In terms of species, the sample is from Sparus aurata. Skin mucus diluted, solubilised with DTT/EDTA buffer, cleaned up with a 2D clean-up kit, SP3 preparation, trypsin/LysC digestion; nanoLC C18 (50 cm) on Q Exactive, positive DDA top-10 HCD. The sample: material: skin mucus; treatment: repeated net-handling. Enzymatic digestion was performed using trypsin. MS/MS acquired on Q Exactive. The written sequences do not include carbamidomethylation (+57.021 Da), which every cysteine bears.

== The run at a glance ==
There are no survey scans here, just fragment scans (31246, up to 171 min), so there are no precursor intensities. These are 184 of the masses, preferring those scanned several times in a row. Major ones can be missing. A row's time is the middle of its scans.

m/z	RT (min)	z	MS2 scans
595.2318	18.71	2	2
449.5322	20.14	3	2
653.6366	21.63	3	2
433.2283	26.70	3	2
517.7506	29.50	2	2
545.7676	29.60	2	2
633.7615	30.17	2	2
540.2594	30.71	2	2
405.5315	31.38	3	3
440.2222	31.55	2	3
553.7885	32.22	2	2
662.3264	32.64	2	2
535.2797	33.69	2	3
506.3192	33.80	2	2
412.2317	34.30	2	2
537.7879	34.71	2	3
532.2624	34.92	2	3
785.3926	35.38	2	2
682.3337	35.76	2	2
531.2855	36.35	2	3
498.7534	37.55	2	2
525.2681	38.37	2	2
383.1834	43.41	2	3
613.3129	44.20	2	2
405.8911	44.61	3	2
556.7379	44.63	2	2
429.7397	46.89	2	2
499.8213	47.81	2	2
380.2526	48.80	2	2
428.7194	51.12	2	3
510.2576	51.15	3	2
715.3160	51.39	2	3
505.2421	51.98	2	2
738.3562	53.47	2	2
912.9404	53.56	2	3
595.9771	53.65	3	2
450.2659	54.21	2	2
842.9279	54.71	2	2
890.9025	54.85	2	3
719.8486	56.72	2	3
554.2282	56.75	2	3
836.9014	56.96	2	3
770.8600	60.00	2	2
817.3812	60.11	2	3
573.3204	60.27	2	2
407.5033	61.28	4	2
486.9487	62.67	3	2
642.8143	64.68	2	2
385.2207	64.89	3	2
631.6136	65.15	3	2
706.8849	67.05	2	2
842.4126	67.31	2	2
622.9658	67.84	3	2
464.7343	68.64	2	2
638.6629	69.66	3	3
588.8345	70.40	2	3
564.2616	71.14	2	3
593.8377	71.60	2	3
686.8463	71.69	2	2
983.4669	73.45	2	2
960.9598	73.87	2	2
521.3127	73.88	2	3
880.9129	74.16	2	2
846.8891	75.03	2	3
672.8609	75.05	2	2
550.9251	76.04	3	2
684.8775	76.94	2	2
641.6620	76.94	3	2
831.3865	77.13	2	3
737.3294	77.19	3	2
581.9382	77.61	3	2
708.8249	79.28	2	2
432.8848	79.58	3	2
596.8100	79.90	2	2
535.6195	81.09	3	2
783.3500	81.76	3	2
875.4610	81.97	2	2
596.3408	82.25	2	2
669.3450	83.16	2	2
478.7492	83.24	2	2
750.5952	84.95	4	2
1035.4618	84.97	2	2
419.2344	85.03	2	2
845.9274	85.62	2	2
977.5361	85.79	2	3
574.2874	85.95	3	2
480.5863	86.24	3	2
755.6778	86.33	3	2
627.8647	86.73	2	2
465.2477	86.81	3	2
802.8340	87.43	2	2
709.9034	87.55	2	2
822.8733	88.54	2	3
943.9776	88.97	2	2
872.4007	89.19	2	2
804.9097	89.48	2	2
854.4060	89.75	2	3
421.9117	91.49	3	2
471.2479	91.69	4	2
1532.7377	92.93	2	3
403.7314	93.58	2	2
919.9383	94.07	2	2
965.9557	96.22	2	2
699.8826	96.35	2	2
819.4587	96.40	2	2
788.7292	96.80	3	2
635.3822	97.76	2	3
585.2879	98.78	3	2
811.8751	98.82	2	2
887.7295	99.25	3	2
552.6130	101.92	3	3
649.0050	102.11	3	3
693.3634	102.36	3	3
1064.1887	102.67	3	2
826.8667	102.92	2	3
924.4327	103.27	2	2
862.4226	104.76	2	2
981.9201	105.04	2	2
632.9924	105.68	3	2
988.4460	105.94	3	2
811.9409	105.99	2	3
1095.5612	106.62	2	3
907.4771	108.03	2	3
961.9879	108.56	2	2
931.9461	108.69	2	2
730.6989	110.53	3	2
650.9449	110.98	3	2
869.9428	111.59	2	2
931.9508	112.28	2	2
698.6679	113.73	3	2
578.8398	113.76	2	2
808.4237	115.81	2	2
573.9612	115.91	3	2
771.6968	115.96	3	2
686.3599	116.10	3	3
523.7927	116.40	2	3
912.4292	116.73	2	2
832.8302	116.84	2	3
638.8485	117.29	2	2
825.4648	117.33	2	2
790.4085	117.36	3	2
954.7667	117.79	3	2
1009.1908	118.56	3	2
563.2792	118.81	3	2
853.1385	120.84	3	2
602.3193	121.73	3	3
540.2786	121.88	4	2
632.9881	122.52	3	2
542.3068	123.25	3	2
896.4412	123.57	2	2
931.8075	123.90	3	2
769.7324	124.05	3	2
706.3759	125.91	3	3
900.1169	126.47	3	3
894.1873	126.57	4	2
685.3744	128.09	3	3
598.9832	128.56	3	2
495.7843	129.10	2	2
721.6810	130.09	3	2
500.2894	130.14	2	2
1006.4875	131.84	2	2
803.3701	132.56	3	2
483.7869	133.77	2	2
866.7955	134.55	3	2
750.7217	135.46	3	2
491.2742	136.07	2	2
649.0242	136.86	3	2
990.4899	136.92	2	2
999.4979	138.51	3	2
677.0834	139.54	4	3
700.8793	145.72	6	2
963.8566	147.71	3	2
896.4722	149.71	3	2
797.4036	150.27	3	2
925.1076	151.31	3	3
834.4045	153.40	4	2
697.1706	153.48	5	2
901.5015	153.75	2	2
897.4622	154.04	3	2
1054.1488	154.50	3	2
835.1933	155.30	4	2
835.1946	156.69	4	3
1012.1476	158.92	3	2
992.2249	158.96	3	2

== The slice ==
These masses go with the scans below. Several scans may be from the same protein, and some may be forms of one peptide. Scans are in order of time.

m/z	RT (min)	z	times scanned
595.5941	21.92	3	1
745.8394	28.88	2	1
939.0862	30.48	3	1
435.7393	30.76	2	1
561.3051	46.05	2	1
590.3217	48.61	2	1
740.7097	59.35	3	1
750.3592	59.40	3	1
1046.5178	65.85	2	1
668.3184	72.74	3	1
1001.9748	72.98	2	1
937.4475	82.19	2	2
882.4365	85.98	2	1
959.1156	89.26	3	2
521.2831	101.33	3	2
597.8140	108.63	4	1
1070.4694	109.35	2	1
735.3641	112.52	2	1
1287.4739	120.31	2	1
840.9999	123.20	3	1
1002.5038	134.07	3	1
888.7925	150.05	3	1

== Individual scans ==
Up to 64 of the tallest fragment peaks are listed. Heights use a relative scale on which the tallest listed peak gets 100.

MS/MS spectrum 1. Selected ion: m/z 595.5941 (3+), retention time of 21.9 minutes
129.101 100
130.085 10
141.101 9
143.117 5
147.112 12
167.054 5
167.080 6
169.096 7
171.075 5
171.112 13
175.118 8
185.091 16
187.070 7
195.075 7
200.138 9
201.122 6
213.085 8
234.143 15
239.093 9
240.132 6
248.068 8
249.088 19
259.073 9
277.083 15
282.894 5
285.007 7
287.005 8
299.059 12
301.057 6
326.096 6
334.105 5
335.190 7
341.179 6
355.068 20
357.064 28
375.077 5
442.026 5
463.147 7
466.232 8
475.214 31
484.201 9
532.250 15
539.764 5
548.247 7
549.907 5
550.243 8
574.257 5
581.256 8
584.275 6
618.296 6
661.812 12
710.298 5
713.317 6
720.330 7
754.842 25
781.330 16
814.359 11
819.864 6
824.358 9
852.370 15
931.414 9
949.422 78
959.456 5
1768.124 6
Fragment annotation: none
Possible peptides: unknown

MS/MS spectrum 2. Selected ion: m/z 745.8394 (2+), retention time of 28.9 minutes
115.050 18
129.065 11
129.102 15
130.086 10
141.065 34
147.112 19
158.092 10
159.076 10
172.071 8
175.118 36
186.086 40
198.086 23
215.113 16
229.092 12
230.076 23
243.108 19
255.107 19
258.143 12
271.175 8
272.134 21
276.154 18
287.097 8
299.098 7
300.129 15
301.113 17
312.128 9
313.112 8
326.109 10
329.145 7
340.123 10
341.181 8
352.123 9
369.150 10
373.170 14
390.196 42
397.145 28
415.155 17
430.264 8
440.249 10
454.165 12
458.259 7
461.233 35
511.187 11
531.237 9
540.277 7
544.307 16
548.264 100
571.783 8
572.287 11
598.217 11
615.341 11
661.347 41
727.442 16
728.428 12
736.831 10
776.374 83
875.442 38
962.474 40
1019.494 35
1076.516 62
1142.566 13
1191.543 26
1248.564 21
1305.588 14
Fragment annotation: none
Possible peptides: no confident match

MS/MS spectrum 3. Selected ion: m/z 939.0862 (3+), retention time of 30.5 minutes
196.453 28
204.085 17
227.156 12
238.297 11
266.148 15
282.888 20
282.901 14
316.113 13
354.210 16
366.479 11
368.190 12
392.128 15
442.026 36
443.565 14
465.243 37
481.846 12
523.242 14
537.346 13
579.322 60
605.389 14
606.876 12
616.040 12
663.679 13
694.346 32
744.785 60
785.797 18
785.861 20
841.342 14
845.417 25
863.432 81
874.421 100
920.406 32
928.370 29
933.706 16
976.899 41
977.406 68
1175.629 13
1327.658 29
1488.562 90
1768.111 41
Fragment annotation: {"y5": 523.24, "y8": 841.34, "y9": 928.37, "y14": 1488.56, "y14(2+)": 744.79, "y19(2+)": 976.90, "b7(2+)": 368.19, "b8": 863.43, "b13": 1327.66, "b8-H2O": 845.42, "int. PPA": 266.15, "int. PPAAQ": 465.24, "y19(2+)+i": 977.41}
Possible peptides: {"LHSNPVSQPPAAQPSSCESSCASSSSR": "60%"}
Source protein: Syntaxin-17 (STX17, A0A671UJ75), if the peptide is right

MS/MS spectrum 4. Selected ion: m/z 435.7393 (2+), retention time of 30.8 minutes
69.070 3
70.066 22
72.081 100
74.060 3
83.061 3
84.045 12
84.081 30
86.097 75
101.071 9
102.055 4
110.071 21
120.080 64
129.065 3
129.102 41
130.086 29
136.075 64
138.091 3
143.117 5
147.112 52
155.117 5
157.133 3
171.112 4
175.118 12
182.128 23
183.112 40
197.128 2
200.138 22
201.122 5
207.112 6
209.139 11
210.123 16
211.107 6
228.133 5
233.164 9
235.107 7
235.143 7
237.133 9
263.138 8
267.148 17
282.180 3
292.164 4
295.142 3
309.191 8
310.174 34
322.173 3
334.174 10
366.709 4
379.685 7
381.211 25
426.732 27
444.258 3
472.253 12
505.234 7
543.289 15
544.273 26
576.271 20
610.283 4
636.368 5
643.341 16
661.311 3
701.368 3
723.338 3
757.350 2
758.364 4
Fragment annotation: {"y1": 147.11, "y2": 310.17, "y3": 381.21, "y4": 544.27, "y5": 643.34, "y5(2+)": 322.17, "b2": 228.13, "y1-H2O": 129.10, "y1-NH3": 130.09, "y2-H2O": 292.16, "b2-H2O": 210.12, "b2-NH3": 211.11, "b3-H2O": 309.19, "b4-H2O": 472.25, "b5-H2O": 543.29, "a1": 101.07, "a2": 200.14, "p-H2O(2+)": 426.73, "int. YA-CO": 207.11, "int. YA": 235.11, "int. VY-CO": 235.14, "int. VY": 263.14, "int. VYA": 334.17, "Imm-V": 72.08, "Imm-Q-NH3": 84.05, "Imm-K-NH3": 84.08, "Imm-Y": 136.08}
Possible peptides: {"QVVYAYK": "99%"}
Source protein: Adenylyl cyclase-associated protein (CAP1, A0A671U7N5)

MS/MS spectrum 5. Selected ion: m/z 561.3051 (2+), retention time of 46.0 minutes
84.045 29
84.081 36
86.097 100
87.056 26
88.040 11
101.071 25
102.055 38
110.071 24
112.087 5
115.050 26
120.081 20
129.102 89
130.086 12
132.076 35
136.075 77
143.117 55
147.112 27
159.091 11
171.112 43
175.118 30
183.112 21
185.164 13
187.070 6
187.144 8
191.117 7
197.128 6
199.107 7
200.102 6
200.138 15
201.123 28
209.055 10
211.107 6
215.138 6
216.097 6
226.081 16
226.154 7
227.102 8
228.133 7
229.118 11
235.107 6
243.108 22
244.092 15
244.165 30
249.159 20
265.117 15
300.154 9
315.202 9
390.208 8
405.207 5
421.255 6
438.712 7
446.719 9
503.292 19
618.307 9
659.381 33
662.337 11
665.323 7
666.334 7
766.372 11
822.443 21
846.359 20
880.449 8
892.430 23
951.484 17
Fragment annotation: {"y1": 175.12, "y3": 390.21, "y4": 503.29, "y6": 659.38, "y7": 822.44, "y8": 951.48, "b2": 171.11, "b3": 300.15, "a2": 143.12, "Imm-E-H2O": 84.05, "Imm-L/I": 86.10, "Imm-Q": 101.07, "Imm-E": 102.06, "Imm-R-NH3": 112.09, "Imm-Y": 136.08}
Possible peptides: {"AVEYGVIQSR": "90%"}
Source protein: Unc-45 myosin chaperone A (UNC45A, A0A671Y9B2)

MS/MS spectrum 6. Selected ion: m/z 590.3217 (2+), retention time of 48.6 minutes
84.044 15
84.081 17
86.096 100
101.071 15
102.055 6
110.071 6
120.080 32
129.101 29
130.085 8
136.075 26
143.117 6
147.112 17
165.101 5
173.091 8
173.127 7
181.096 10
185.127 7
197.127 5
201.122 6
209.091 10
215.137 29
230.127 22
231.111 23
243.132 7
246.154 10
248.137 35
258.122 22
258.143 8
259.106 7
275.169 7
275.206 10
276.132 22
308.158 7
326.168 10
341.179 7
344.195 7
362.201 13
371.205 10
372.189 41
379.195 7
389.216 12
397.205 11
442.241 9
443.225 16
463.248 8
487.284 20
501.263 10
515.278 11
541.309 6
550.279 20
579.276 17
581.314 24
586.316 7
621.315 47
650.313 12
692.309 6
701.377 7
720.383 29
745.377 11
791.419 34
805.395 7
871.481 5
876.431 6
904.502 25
Fragment annotation: {"y1": 147.11, "y2": 275.17, "y3": 362.20, "y4": 463.25, "y5": 550.28, "y6": 621.32, "y7": 720.38, "y8": 791.42, "y9": 904.50, "b2": 276.13, "b3": 389.22, "y1-H2O": 129.10, "y1-NH3": 130.09, "y2-NH3": 258.14, "b2-H2O": 258.12, "b2-NH3": 259.11, "b3-H2O": 371.21, "b3-NH3": 372.19, "b4-H2O": 442.24, "b4-NH3": 443.23, "b5-H2O": 541.31, "a1": 101.07, "a2": 248.14, "p-H2O(2+)": 581.31, "int. LA": 185.13, "Imm-Q-NH3": 84.04, "Imm-K-NH3": 84.08, "Imm-L/I": 86.10, "Imm-F": 120.08}
Possible peptides: {"QFLAVASTSQK": "99%"}
Source protein: a variant or close relative of Adenylyl cyclase-associated protein (CAP1, A0A671U7N5)

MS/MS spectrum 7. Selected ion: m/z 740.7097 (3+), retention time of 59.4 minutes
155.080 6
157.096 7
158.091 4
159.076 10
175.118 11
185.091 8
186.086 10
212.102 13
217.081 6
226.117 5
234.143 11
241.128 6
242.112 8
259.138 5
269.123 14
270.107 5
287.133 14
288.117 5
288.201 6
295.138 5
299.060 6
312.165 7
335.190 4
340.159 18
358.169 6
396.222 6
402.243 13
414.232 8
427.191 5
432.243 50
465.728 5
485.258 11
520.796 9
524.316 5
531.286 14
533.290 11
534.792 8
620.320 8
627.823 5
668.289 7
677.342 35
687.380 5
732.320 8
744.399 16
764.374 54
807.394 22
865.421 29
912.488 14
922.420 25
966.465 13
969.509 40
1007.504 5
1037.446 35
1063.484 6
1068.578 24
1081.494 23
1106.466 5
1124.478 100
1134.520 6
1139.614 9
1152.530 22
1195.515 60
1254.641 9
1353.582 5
Fragment annotation: {"y2": 234.14, "y3": 335.19, "y4": 432.24, "y5": 533.29, "y6": 620.32, "y7": 677.34, "y8": 764.37, "y9": 865.42, "y10": 966.47, "y11": 1081.49, "y12": 1152.53, "b5": 524.32, "b6": 687.38, "b7": 744.40, "b9": 912.49, "b10": 969.51, "b10(2+)": 485.26, "b11": 1068.58, "b11(2+)": 534.79, "b12": 1139.61, "b13": 1254.64, "b13(2+)": 627.82, "y4-H2O": 414.23, "y11-H2O": 1063.48, "y12-H2O": 1134.52, "int. GP": 155.08, "int. GV": 157.10, "int. GQ-CO": 158.09, "int. GQ": 186.09, "int. DT": 217.08, "int. GPA": 226.12, "int. ADT-H2O": 270.11, "int. ADT": 288.12, "int. PLGQ": 396.22}
Possible peptides: {"KPLGQYGPAGVADTTSGSTPTSK": "99%"}
Source protein: Elongation factor 1-beta (EEF1B2, A0A671YXD7)

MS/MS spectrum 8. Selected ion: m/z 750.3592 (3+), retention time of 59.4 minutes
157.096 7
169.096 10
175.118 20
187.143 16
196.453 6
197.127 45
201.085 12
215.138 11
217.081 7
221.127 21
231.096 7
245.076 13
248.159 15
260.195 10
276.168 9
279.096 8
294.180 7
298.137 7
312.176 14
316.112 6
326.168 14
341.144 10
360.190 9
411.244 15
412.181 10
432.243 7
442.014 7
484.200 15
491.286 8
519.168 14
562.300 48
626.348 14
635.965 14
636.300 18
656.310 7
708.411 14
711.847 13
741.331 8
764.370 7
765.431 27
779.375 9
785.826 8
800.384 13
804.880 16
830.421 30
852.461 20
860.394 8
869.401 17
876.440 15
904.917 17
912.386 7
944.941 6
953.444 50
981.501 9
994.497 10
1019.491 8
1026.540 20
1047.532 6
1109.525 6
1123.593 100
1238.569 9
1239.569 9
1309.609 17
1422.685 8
Fragment annotation: {"y2": 260.20, "y7": 779.38, "y9": 994.50, "y10": 1109.53, "y11": 1238.57, "y12": 1309.61, "y13": 1422.69, "y13(2+)": 711.85, "y15(2+)": 804.88, "y16(2+)": 869.40, "y17(2+)": 904.92, "y18(2+)": 953.44, "y18(3+)": 635.97, "b2": 215.14, "y16-H2O(2+)": 860.39, "y18-NH3(2+)": 944.94, "b2-H2O": 197.13, "b3-H2O": 326.17, "a2": 187.14, "int. EPA": 298.14, "int. EGE": 316.11, "int. PAEGE": 484.20, "y18(3+)+i": 636.30, "y11+i": 1239.57}
Possible peptides: {"LTEPAEGEIAEDSKTDTDSLK": "99%"}
Source protein: Trafficking protein particle complex subunit 10 (TRAPPC10, A0A671W1E5)

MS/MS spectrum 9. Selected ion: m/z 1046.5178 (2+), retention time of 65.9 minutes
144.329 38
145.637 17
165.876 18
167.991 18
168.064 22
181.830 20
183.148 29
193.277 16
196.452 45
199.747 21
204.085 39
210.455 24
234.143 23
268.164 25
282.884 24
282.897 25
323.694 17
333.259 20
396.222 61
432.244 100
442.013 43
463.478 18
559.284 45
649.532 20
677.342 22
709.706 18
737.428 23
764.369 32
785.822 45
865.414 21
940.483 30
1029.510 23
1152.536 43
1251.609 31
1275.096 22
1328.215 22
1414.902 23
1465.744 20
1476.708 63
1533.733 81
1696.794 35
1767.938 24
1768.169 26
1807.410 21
Relative to scan 7, the neutral mass is about 128.09 Da lighter. The peaks in common include that scan's y2, y4, y7, y8, y9 and y12. Shifted by that mass: that scan's b5 to 396.22 (b4 here), b6 to 559.28 (b5 here), b11 to 940.48 (b10 here).
Fragment annotation: {"y2": 234.14, "y4": 432.24, "y7": 677.34, "y8": 764.37, "y9": 865.41, "y12": 1152.54, "y13": 1251.61, "y16": 1476.71, "y17": 1533.73, "y18": 1696.79, "b3": 268.16, "b4": 396.22, "b5": 559.28, "b10": 940.48, "a2": 183.15}
Possible peptides: {"PLGQYGPAGVADTTSGSTPTSK": "99%"}
Source protein: Elongation factor 1-beta (EEF1B2, A0A671YXD7)

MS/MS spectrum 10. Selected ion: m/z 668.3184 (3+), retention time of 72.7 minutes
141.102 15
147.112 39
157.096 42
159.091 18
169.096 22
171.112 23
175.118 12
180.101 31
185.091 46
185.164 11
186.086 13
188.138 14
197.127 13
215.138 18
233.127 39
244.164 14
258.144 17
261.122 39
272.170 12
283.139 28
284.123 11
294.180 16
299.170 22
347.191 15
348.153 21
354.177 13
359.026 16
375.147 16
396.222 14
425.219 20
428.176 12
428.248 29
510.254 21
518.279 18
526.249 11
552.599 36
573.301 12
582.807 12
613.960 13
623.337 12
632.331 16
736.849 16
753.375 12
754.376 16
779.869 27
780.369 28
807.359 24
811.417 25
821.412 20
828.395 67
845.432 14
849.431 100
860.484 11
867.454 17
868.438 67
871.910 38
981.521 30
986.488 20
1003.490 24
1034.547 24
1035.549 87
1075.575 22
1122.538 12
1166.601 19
Fragment annotation: {"y1": 147.11, "y3": 347.19, "y4": 510.25, "y5": 623.34, "y7": 849.43, "y7(2+)": 425.22, "y8": 986.49, "y13(2+)": 779.87, "y14(2+)": 828.40, "y14(3+)": 552.60, "y15(2+)": 871.91, "y16(3+)": 613.96, "b2": 261.12, "b3": 348.15, "y2-H2O": 258.14, "a2": 233.13, "int. PSQD": 428.18, "y13(2+)+i": 780.37}
Possible peptides: {"YPSPSQDELHPEIYAEK": "99%"}
Source protein: Interferon-induced protein with tetratricopeptide repeats 1-like (LOC115590993, A0A671URK2)
Looks chimeric with: LGQPAINIYTDK, 2+, precursor 666.86. Ions: b2 171.11, b3 299.17, b4 396.22, y4 526.25, y6 753.38, y9 1034.55

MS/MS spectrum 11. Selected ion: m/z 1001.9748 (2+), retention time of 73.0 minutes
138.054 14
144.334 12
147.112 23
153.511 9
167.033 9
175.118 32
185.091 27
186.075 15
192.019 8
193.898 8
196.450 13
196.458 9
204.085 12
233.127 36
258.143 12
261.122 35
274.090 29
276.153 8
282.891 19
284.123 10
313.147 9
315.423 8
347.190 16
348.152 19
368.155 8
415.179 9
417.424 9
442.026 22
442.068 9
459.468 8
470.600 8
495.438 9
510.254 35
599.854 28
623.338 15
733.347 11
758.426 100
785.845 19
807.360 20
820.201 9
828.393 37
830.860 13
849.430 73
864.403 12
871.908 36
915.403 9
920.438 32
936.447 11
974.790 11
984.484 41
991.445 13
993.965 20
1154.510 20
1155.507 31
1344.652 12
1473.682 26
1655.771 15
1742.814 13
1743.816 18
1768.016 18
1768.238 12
Same neutral mass as scan 10, at another charge and at about the same time. Shared peaks include that scan's b3, y1, y3, y4, y5, y7, y14(2+) and y15(2+).
Fragment annotation: {"y1": 147.11, "y2": 276.15, "y3": 347.19, "y4": 510.25, "y5": 623.34, "y7": 849.43, "y14": 1655.77, "y14(2+)": 828.39, "y15": 1742.81, "y15(2+)": 871.91, "y16(2+)": 920.44, "b2": 261.12, "b3": 348.15, "b10": 1154.51, "b15(2+)": 864.40, "y2-H2O": 258.14, "a2": 233.13, "int. PSQ": 313.15, "y15+i": 1743.82}
Possible peptides: {"YPSPSQDELHPEIYAEK": "99%"}
Source protein: Interferon-induced protein with tetratricopeptide repeats 1-like (LOC115590993, A0A671URK2)

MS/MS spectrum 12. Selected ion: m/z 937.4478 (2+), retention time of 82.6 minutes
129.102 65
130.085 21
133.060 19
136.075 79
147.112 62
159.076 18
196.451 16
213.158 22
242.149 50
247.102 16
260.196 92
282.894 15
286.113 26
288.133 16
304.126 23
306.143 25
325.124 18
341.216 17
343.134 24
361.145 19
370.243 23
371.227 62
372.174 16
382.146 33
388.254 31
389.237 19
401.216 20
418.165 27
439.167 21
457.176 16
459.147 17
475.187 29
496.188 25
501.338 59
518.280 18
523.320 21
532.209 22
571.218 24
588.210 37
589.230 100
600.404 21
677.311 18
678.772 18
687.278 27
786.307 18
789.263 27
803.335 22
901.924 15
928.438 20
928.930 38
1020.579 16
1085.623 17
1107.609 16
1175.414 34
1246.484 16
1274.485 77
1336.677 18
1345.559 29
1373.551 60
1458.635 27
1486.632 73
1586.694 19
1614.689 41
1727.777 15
Fragment annotation: none
Possible peptides: not identified

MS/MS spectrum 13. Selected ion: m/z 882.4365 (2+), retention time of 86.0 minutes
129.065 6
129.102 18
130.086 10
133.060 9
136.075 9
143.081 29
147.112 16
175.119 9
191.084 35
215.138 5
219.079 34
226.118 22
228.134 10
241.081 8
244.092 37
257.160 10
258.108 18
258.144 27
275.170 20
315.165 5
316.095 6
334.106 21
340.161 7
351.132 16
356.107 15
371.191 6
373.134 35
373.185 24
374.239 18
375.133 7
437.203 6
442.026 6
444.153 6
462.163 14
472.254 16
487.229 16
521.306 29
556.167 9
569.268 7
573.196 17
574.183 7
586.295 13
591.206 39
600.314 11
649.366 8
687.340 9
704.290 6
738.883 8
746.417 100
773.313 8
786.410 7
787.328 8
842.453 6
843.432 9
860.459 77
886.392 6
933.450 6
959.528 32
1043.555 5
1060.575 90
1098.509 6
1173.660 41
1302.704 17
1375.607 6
Fragment annotation: {"y1": 147.11, "y2": 275.17, "y3": 374.24, "y4": 521.31, "y5": 649.37, "y6": 746.42, "y7": 860.46, "y8": 959.53, "y9": 1060.58, "y10": 1173.66, "y11": 1302.70, "b2": 219.08, "b3": 334.11, "b4": 462.16, "b5": 591.21, "b6": 704.29, "y1-H2O": 129.10, "y1-NH3": 130.09, "y2-H2O": 257.16, "y2-NH3": 258.14, "y7-NH3": 843.43, "y9-NH3": 1043.56, "b3-H2O": 316.10, "b4-H2O": 444.15, "b5-H2O": 573.20, "b5-NH3": 574.18, "b7-H2O": 787.33, "b8-H2O": 886.39, "a2": 191.08, "int. IT": 215.14, "int. PQ": 226.12, "int. VQ": 228.13, "int. DQ": 244.09, "int. QE": 258.11, "int. TVN": 315.17, "int. NPQ": 340.16, "int. QEI": 371.19, "int. DQE": 373.13, "int. PQF": 373.19, "int. MDQ": 375.13, "int. PQFV": 472.25, "int. NPQF": 487.23, "int. PQFVQ": 600.31}
Possible peptides: {"SMDQEITVNPQFVQK": "99%"}
Source protein: COP9 signalosome complex subunit 3 (COPS3, A0A671Y8B0)

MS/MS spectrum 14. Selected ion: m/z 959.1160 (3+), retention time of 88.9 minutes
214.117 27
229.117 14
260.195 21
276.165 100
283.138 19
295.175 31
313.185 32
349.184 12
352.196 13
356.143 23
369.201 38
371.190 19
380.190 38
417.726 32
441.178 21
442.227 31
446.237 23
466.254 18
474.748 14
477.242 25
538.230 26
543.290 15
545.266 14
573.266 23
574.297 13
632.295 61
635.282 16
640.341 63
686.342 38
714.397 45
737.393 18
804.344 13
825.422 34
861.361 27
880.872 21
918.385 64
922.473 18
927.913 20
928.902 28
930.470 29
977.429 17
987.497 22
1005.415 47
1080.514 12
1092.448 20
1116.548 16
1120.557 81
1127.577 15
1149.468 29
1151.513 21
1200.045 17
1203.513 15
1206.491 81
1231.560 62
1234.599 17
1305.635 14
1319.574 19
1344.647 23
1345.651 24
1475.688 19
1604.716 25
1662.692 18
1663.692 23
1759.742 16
Fragment annotation: {"y2": 276.17, "y5": 545.27, "y6": 632.30, "y8": 804.34, "y9": 861.36, "y10": 918.39, "y11": 1005.42, "y12": 1092.45, "y13": 1149.47, "y14": 1206.49, "y15": 1319.57, "y18": 1662.69, "y19": 1759.74, "y20(2+)": 928.90, "y21(2+)": 977.43, "y25(2+)": 1151.51, "y26(2+)": 1200.05, "b4": 283.14, "b5": 380.19, "b6": 477.24, "b7": 574.30, "b10": 825.42, "b11": 922.47, "a5": 352.20, "int. DL": 229.12, "int. PPPG": 349.18, "int. PPMD": 441.18, "int. PPPPG": 446.24, "int. PPPMD": 538.23, "int. PPPPPG": 543.29, "int. PPPPMD": 635.28, "y18+i": 1663.69}
Possible peptides: {"GGAPPPPPPGPPPPPMDLGGSSGGGDSGPDTR": "99%"}
Source protein: Adenylyl cyclase-associated protein (CAP1, A0A671U7N5)

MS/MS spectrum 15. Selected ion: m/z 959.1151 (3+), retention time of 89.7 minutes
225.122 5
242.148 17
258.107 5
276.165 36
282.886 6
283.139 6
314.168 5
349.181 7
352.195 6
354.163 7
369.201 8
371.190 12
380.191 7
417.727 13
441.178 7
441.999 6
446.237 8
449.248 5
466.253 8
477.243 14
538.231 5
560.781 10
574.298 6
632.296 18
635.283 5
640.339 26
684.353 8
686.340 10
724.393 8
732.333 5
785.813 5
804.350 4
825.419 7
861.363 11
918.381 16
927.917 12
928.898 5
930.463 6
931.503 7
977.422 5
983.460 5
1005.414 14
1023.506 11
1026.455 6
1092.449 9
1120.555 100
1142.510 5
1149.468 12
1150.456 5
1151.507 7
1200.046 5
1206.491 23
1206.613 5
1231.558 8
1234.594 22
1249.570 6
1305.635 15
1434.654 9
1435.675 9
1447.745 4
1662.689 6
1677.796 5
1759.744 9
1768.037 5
The same precursor as scan 14. Recurring here: scan 14's y13, y14, y18, y19, y20(2+), y21(2+), y25(2+) and y26(2+).
Fragment annotation: {"y2": 276.17, "y6": 632.30, "y8": 804.35, "y9": 861.36, "y10": 918.38, "y11": 1005.41, "y12": 1092.45, "y13": 1149.47, "y14": 1206.49, "y18": 1662.69, "y19": 1759.74, "y20(2+)": 928.90, "y21(2+)": 977.42, "y25(2+)": 1151.51, "y26(2+)": 1200.05, "b4": 283.14, "b5": 380.19, "b6": 477.24, "b7": 574.30, "b10": 825.42, "y25-H2O(2+)": 1142.51, "a5": 352.20, "a6": 449.25, "int. PPMD": 441.18, "int. PPPPG": 446.24, "int. PPPMD": 538.23, "int. PPPPMD": 635.28}
Possible peptides: {"GGAPPPPPPGPPPPPMDLGGSSGGGDSGPDTR": "99%"}
Source protein: Adenylyl cyclase-associated protein (CAP1, A0A671U7N5)

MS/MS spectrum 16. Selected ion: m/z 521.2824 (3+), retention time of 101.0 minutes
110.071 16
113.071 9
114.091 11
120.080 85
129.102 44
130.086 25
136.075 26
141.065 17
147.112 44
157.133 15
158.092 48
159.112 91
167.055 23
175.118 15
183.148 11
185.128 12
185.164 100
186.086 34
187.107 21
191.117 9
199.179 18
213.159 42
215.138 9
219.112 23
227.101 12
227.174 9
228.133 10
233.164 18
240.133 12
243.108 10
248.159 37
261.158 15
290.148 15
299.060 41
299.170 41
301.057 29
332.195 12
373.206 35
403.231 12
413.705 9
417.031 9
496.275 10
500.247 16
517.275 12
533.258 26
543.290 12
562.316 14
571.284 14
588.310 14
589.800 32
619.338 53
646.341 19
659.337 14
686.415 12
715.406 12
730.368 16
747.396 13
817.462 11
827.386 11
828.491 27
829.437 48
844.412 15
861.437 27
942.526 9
Fragment annotation: {"y1": 147.11, "y2": 248.16, "y5": 562.32, "y6": 619.34, "y7": 747.40, "y8": 861.44, "b2": 186.09, "b3": 299.17, "b5": 517.28, "b6": 588.31, "y1-H2O": 129.10, "y1-NH3": 130.09, "y7-NH3": 730.37, "y8-NH3": 844.41, "b5-NH3": 500.25, "b6-NH3": 571.28, "a2": 158.09, "int. FAA": 290.15, "int. ALF": 332.20, "int. ALFA": 403.23, "Imm-F": 120.08}
Possible peptides: {"NALFAAINQGSNITK": "99%"}
Source protein: Adenylyl cyclase-associated protein (CAP1, A0A671U7N5)

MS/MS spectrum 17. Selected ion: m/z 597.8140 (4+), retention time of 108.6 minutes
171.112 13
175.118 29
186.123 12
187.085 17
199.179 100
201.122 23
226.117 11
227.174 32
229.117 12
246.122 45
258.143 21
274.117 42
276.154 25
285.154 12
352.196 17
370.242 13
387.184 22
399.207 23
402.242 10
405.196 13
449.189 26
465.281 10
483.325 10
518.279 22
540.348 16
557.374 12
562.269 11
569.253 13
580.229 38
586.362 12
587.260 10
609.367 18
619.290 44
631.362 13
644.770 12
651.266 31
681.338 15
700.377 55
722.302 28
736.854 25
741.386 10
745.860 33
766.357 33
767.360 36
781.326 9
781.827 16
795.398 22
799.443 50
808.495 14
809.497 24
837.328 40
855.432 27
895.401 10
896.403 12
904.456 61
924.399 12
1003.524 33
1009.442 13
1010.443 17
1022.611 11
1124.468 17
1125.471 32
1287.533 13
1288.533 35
Fragment annotation: {"y2": 276.15, "y3": 405.20, "y4": 518.28, "y5": 631.36, "y8": 904.46, "y9": 1003.52, "y12(2+)": 681.34, "y13(2+)": 745.86, "y14(2+)": 795.40, "b3": 370.24, "b4": 483.33, "b5": 540.35, "b6": 700.38, "b7": 799.44, "y2-H2O": 258.14, "y3-H2O": 387.18, "y13-H2O(2+)": 736.85}
Possible peptides: {"KLQIGCVVEDDKVGTDILEEK": "99%"}
Source protein: Elongation factor 1-beta (EEF1B2, A0A671YXD7)

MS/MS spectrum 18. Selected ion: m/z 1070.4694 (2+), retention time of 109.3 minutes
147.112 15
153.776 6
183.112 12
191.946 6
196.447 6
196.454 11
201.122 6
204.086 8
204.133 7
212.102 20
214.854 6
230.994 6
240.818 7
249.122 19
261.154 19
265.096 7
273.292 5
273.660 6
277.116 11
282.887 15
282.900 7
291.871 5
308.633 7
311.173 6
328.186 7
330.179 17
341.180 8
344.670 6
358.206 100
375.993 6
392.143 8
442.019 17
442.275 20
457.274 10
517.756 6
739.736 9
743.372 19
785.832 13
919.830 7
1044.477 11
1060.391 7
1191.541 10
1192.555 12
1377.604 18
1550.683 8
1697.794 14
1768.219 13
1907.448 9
Fragment annotation: {"y1": 147.11, "y2": 261.15, "y3": 358.21, "y4": 457.27, "y9": 1044.48, "y10": 1191.54, "y12": 1377.60, "b2": 201.12, "y3-NH3": 341.18, "b2-H2O": 183.11, "b3-H2O": 330.18, "int. FED": 392.14}
Possible peptides: {"VTFEDGNGEFDLDDEVPNK": "90%"}
Source protein: CD2 antigen cytoplasmic tail-binding protein 2 (cd2bp2, A0A671YD74)

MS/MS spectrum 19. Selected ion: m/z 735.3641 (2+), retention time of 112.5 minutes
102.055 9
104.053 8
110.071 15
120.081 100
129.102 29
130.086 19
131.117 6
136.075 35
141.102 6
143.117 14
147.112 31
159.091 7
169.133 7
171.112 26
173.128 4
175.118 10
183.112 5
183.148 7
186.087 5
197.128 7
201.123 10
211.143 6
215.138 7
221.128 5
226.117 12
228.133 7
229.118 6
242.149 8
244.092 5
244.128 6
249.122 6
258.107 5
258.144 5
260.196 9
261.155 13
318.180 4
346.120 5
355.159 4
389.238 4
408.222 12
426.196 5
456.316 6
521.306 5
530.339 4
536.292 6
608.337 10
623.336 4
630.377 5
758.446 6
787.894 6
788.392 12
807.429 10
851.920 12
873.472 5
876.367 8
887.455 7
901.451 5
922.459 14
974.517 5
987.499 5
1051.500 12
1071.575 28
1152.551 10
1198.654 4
Fragment annotation: {"y1": 147.11, "y2": 261.16, "y3": 408.22, "y4": 521.31, "y5": 608.34, "y7": 807.43, "y8": 922.46, "y9": 1051.50, "y10": 1152.55, "b2": 171.11, "b3": 318.18, "y1-H2O": 129.10, "y1-NH3": 130.09, "y2-NH3": 244.13, "a2": 143.12, "int. SL-CO": 173.13, "int. SL-H2O": 183.11, "int. SL": 201.12, "int. FT-CO": 221.13, "int. FT": 249.12, "int. TED": 346.12, "Imm-E": 102.06, "Imm-F": 120.08}
Possible peptides: {"LGFTEDAQSLFNK": "99%"}
Source protein: Interferon-induced protein with tetratricopeptide repeats 1-like (LOC115590993, A0A671URK2) (or a close relative)

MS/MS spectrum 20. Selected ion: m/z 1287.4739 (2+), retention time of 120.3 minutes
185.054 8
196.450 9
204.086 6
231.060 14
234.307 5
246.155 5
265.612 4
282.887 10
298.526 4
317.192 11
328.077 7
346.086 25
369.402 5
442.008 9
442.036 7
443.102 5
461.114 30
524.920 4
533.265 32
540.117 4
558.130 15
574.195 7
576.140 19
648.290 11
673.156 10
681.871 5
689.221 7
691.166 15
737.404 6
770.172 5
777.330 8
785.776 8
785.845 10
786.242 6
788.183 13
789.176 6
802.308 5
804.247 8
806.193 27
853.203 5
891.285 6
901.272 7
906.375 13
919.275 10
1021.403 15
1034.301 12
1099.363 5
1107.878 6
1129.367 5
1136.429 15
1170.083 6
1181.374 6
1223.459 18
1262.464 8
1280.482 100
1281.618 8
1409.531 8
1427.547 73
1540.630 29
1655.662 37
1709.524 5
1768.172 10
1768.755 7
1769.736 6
Fragment annotation: {"y2": 246.16, "y3": 317.19, "y5": 533.27, "y6": 648.29, "y7": 777.33, "y8": 906.38, "y9": 1021.40, "y10": 1136.43, "y11": 1223.46, "y12": 1280.48, "y13": 1427.55, "y14": 1540.63, "y15": 1655.66, "y16": 1768.76, "b2": 231.06, "b3": 346.09, "b4": 461.11, "b5": 576.14, "b6": 691.17, "b7": 806.19, "b8": 919.28, "b9": 1034.30, "y12-H2O": 1262.46, "y13-H2O": 1409.53, "b3-H2O": 328.08, "b4-H2O": 443.10, "b5-H2O": 558.13, "b6-H2O": 673.16, "b7-H2O": 788.18, "b8-H2O": 901.27, "b10-H2O": 1129.37, "a8": 891.29}
Possible peptides: {"DDDDDDDIDLFGSDDEEDSEAAR": "99%"}
Source protein: Elongation factor 1-beta (EEF1B2, A0A671YXD7)

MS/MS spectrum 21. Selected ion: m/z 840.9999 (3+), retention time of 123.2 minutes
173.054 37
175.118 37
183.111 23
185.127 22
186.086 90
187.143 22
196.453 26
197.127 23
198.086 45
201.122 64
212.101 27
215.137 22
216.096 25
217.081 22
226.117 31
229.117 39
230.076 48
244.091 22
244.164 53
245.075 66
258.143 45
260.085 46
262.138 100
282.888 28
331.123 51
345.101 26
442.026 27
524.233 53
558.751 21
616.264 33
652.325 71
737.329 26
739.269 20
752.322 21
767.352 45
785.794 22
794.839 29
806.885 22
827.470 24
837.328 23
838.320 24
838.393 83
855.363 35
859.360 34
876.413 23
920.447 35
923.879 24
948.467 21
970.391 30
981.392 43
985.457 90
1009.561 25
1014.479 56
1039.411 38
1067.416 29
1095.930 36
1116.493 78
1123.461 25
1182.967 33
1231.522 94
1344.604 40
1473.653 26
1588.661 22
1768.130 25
Fragment annotation: {"y2": 262.14, "y4": 524.23, "y5": 652.33, "y6": 767.35, "y7": 838.39, "y8": 985.46, "y9": 1116.49, "y9(2+)": 558.75, "y10": 1231.52, "y10(2+)": 616.26, "y11": 1344.60, "y12": 1473.65, "y12(2+)": 737.33, "y13": 1588.66, "y13(2+)": 794.84, "y14(2+)": 859.36, "y15(2+)": 923.88, "y16(2+)": 981.39, "y18(2+)": 1067.42, "y19(2+)": 1095.93, "b3": 216.10, "b4": 331.12, "b3-H2O": 198.09, "int. GD": 173.05, "int. LD-CO": 201.12, "int. DE-CO": 217.08, "int. LD": 229.12, "int. GDG": 230.08, "int. DE": 245.08, "int. SGD": 260.09, "int. DGGD": 345.10}
Possible peptides: {"ASGDGGDDEEDELDMFADKFDDK": "99%"}
Source protein: CD2 antigen cytoplasmic tail-binding protein 2 (cd2bp2, A0A671YD74)

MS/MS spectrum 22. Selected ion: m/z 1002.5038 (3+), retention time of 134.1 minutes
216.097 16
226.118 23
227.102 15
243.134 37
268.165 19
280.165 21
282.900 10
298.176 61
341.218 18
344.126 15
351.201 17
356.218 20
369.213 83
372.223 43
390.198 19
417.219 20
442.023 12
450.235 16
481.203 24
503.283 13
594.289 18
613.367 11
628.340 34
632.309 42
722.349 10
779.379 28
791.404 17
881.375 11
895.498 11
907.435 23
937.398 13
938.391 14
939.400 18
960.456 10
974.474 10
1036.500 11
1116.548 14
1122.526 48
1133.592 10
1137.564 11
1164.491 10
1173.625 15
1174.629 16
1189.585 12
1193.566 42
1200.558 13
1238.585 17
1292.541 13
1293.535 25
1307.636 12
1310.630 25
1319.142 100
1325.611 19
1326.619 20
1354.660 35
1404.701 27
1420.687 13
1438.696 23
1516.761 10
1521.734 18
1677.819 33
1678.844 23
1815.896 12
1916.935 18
Fragment annotation: {"y5": 417.22, "y8": 632.31, "y9": 779.38, "y10": 907.44, "y12": 1122.53, "y13": 1193.57, "y15": 1420.69, "y16": 1521.73, "y18": 1677.82, "y26(2+)": 1319.14, "y27(2+)": 1354.66, "b3": 298.18, "b4": 369.21, "b3-H2O": 280.17, "b4-H2O": 351.20, "a4": 341.22, "int. SQ": 216.10, "int. PVA": 268.17, "int. PYSQFV": 722.35}
Possible peptides: {"TPVAPYSQFVTHGVTNLASQQFGSAGAGGR": "90%"}
Source protein: LSM14A mRNA processing body assembly factor b (LSM14A, A0A671XC18)

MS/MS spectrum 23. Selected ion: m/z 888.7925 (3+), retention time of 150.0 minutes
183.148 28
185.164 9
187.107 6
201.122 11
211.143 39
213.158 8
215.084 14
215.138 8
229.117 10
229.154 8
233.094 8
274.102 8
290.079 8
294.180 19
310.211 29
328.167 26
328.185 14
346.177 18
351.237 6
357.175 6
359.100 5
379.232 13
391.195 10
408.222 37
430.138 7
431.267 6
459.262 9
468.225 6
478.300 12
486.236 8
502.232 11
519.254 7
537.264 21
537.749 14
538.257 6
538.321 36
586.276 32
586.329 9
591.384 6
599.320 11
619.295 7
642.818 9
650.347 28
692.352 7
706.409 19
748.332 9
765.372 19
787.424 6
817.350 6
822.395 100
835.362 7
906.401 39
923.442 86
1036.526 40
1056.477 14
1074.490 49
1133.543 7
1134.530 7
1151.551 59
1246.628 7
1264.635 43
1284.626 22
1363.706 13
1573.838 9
Fragment annotation: {"y2": 294.18, "y3": 408.22, "y4": 537.26, "y5": 650.35, "y6": 765.37, "y7": 822.40, "y8": 923.44, "y9": 1036.53, "y10": 1151.55, "y11": 1264.64, "y12": 1363.71, "b2": 233.09, "b3": 346.18, "b4": 459.26, "b5": 619.30, "b6": 748.33, "b7": 835.36, "b8": 906.40, "b10": 1074.49, "y3-NH3": 391.20, "y4-H2O": 519.25, "y10-H2O": 1133.54, "y10-NH3": 1134.53, "y11-H2O": 1246.63, "b2-H2O": 215.08, "b3-H2O": 328.17, "b7-H2O": 817.35, "b10-H2O": 1056.48, "a4": 431.27, "int. LV-CO": 185.16, "int. LD-CO": 201.12, "int. LV": 213.16, "int. TL": 215.14, "int. LD": 229.12, "int. TGD": 274.10, "int. CE": 290.08, "int. VLD": 328.19, "int. LEN": 357.18}
Possible peptides: {"MTLLCESAPAP(ox)LVLDLTGDLENFK via the M+1 peak": "85%"}
Source protein: Rho GDP-dissociation inhibitor 1 (ARHGDIA, A0A671YPH1)

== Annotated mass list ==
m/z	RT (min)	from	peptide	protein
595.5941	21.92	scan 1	unassigned	-
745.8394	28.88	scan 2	unassigned	-
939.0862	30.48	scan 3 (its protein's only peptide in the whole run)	LHSNPVSQPPAAQPSSCESSCASSSSR (uncertain)	STX17, if the peptide is right (rests on one peptide)
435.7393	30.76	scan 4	QVVYAYK	CAP1
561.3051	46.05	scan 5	AVEYGVIQSR	UNC45A
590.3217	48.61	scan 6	QFLAVASTSQK	a variant or close relative of CAP1
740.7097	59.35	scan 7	KPLGQYGPAGVADTTSGSTPTSK	EEF1B2
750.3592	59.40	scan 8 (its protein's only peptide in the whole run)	LTEPAEGEIAEDSKTDTDSLK	TRAPPC10 (rests on one peptide)
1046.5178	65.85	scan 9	PLGQYGPAGVADTTSGSTPTSK	EEF1B2
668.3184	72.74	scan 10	YPSPSQDELHPEIYAEK	Interferon-induced protein with tetratricopeptide repeats 1-like (A0A671URK2)
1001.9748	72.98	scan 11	YPSPSQDELHPEIYAEK	Interferon-induced protein with tetratricopeptide repeats 1-like (A0A671URK2)
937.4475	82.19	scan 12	unassigned	-
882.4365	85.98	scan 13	SMDQEITVNPQFVQK	COPS3
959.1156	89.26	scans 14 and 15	GGAPPPPPPGPPPPPMDLGGSSGGGDSGPDTR	CAP1
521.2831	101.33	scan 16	NALFAAINQGSNITK	CAP1
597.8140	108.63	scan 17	KLQIGCVVEDDKVGTDILEEK	EEF1B2
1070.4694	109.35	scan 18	VTFEDGNGEFDLDDEVPNK	cd2bp2
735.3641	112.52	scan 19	LGFTEDAQSLFNK	Interferon-induced protein with tetratricopeptide repeats 1-like (A0A671URK2) (or a close relative)
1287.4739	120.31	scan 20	DDDDDDDIDLFGSDDEEDSEAAR	EEF1B2
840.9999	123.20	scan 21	ASGDGGDDEEDELDMFADKFDDK	cd2bp2
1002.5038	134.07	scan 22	TPVAPYSQFVTHGVTNLASQQFGSAGAGGR	LSM14A
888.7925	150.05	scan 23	MTLLCESAPAP(ox)LVLDLTGDLENFK via the M+1 peak	ARHGDIA

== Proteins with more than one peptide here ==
- Scans 4, 6, 14, 15 and 16: 4 peptides of Adenylyl cyclase-associated protein (CAP1, A0A671U7N5) or of its close relatives.
- Scans 7, 9, 17 and 20: 4 peptides of Elongation factor 1-beta (EEF1B2, A0A671YXD7). These scans cover residues 74-119 and 188-208 of its 227 residues.
- Scans 10, 11 and 19: 2 peptides of Interferon-induced protein with tetratricopeptide repeats 1-like (LOC115590993, A0A671URK2). These scans cover residues 62-74 and 127-143 of its 436 residues. 1 of the peptides could also come from a close relative.
- Scans 18 and 21: 2 peptides of CD2 antigen cytoplasmic tail-binding protein 2 (cd2bp2, A0A671YD74). These scans cover residues 6-24 and 282-304 of its 381 residues.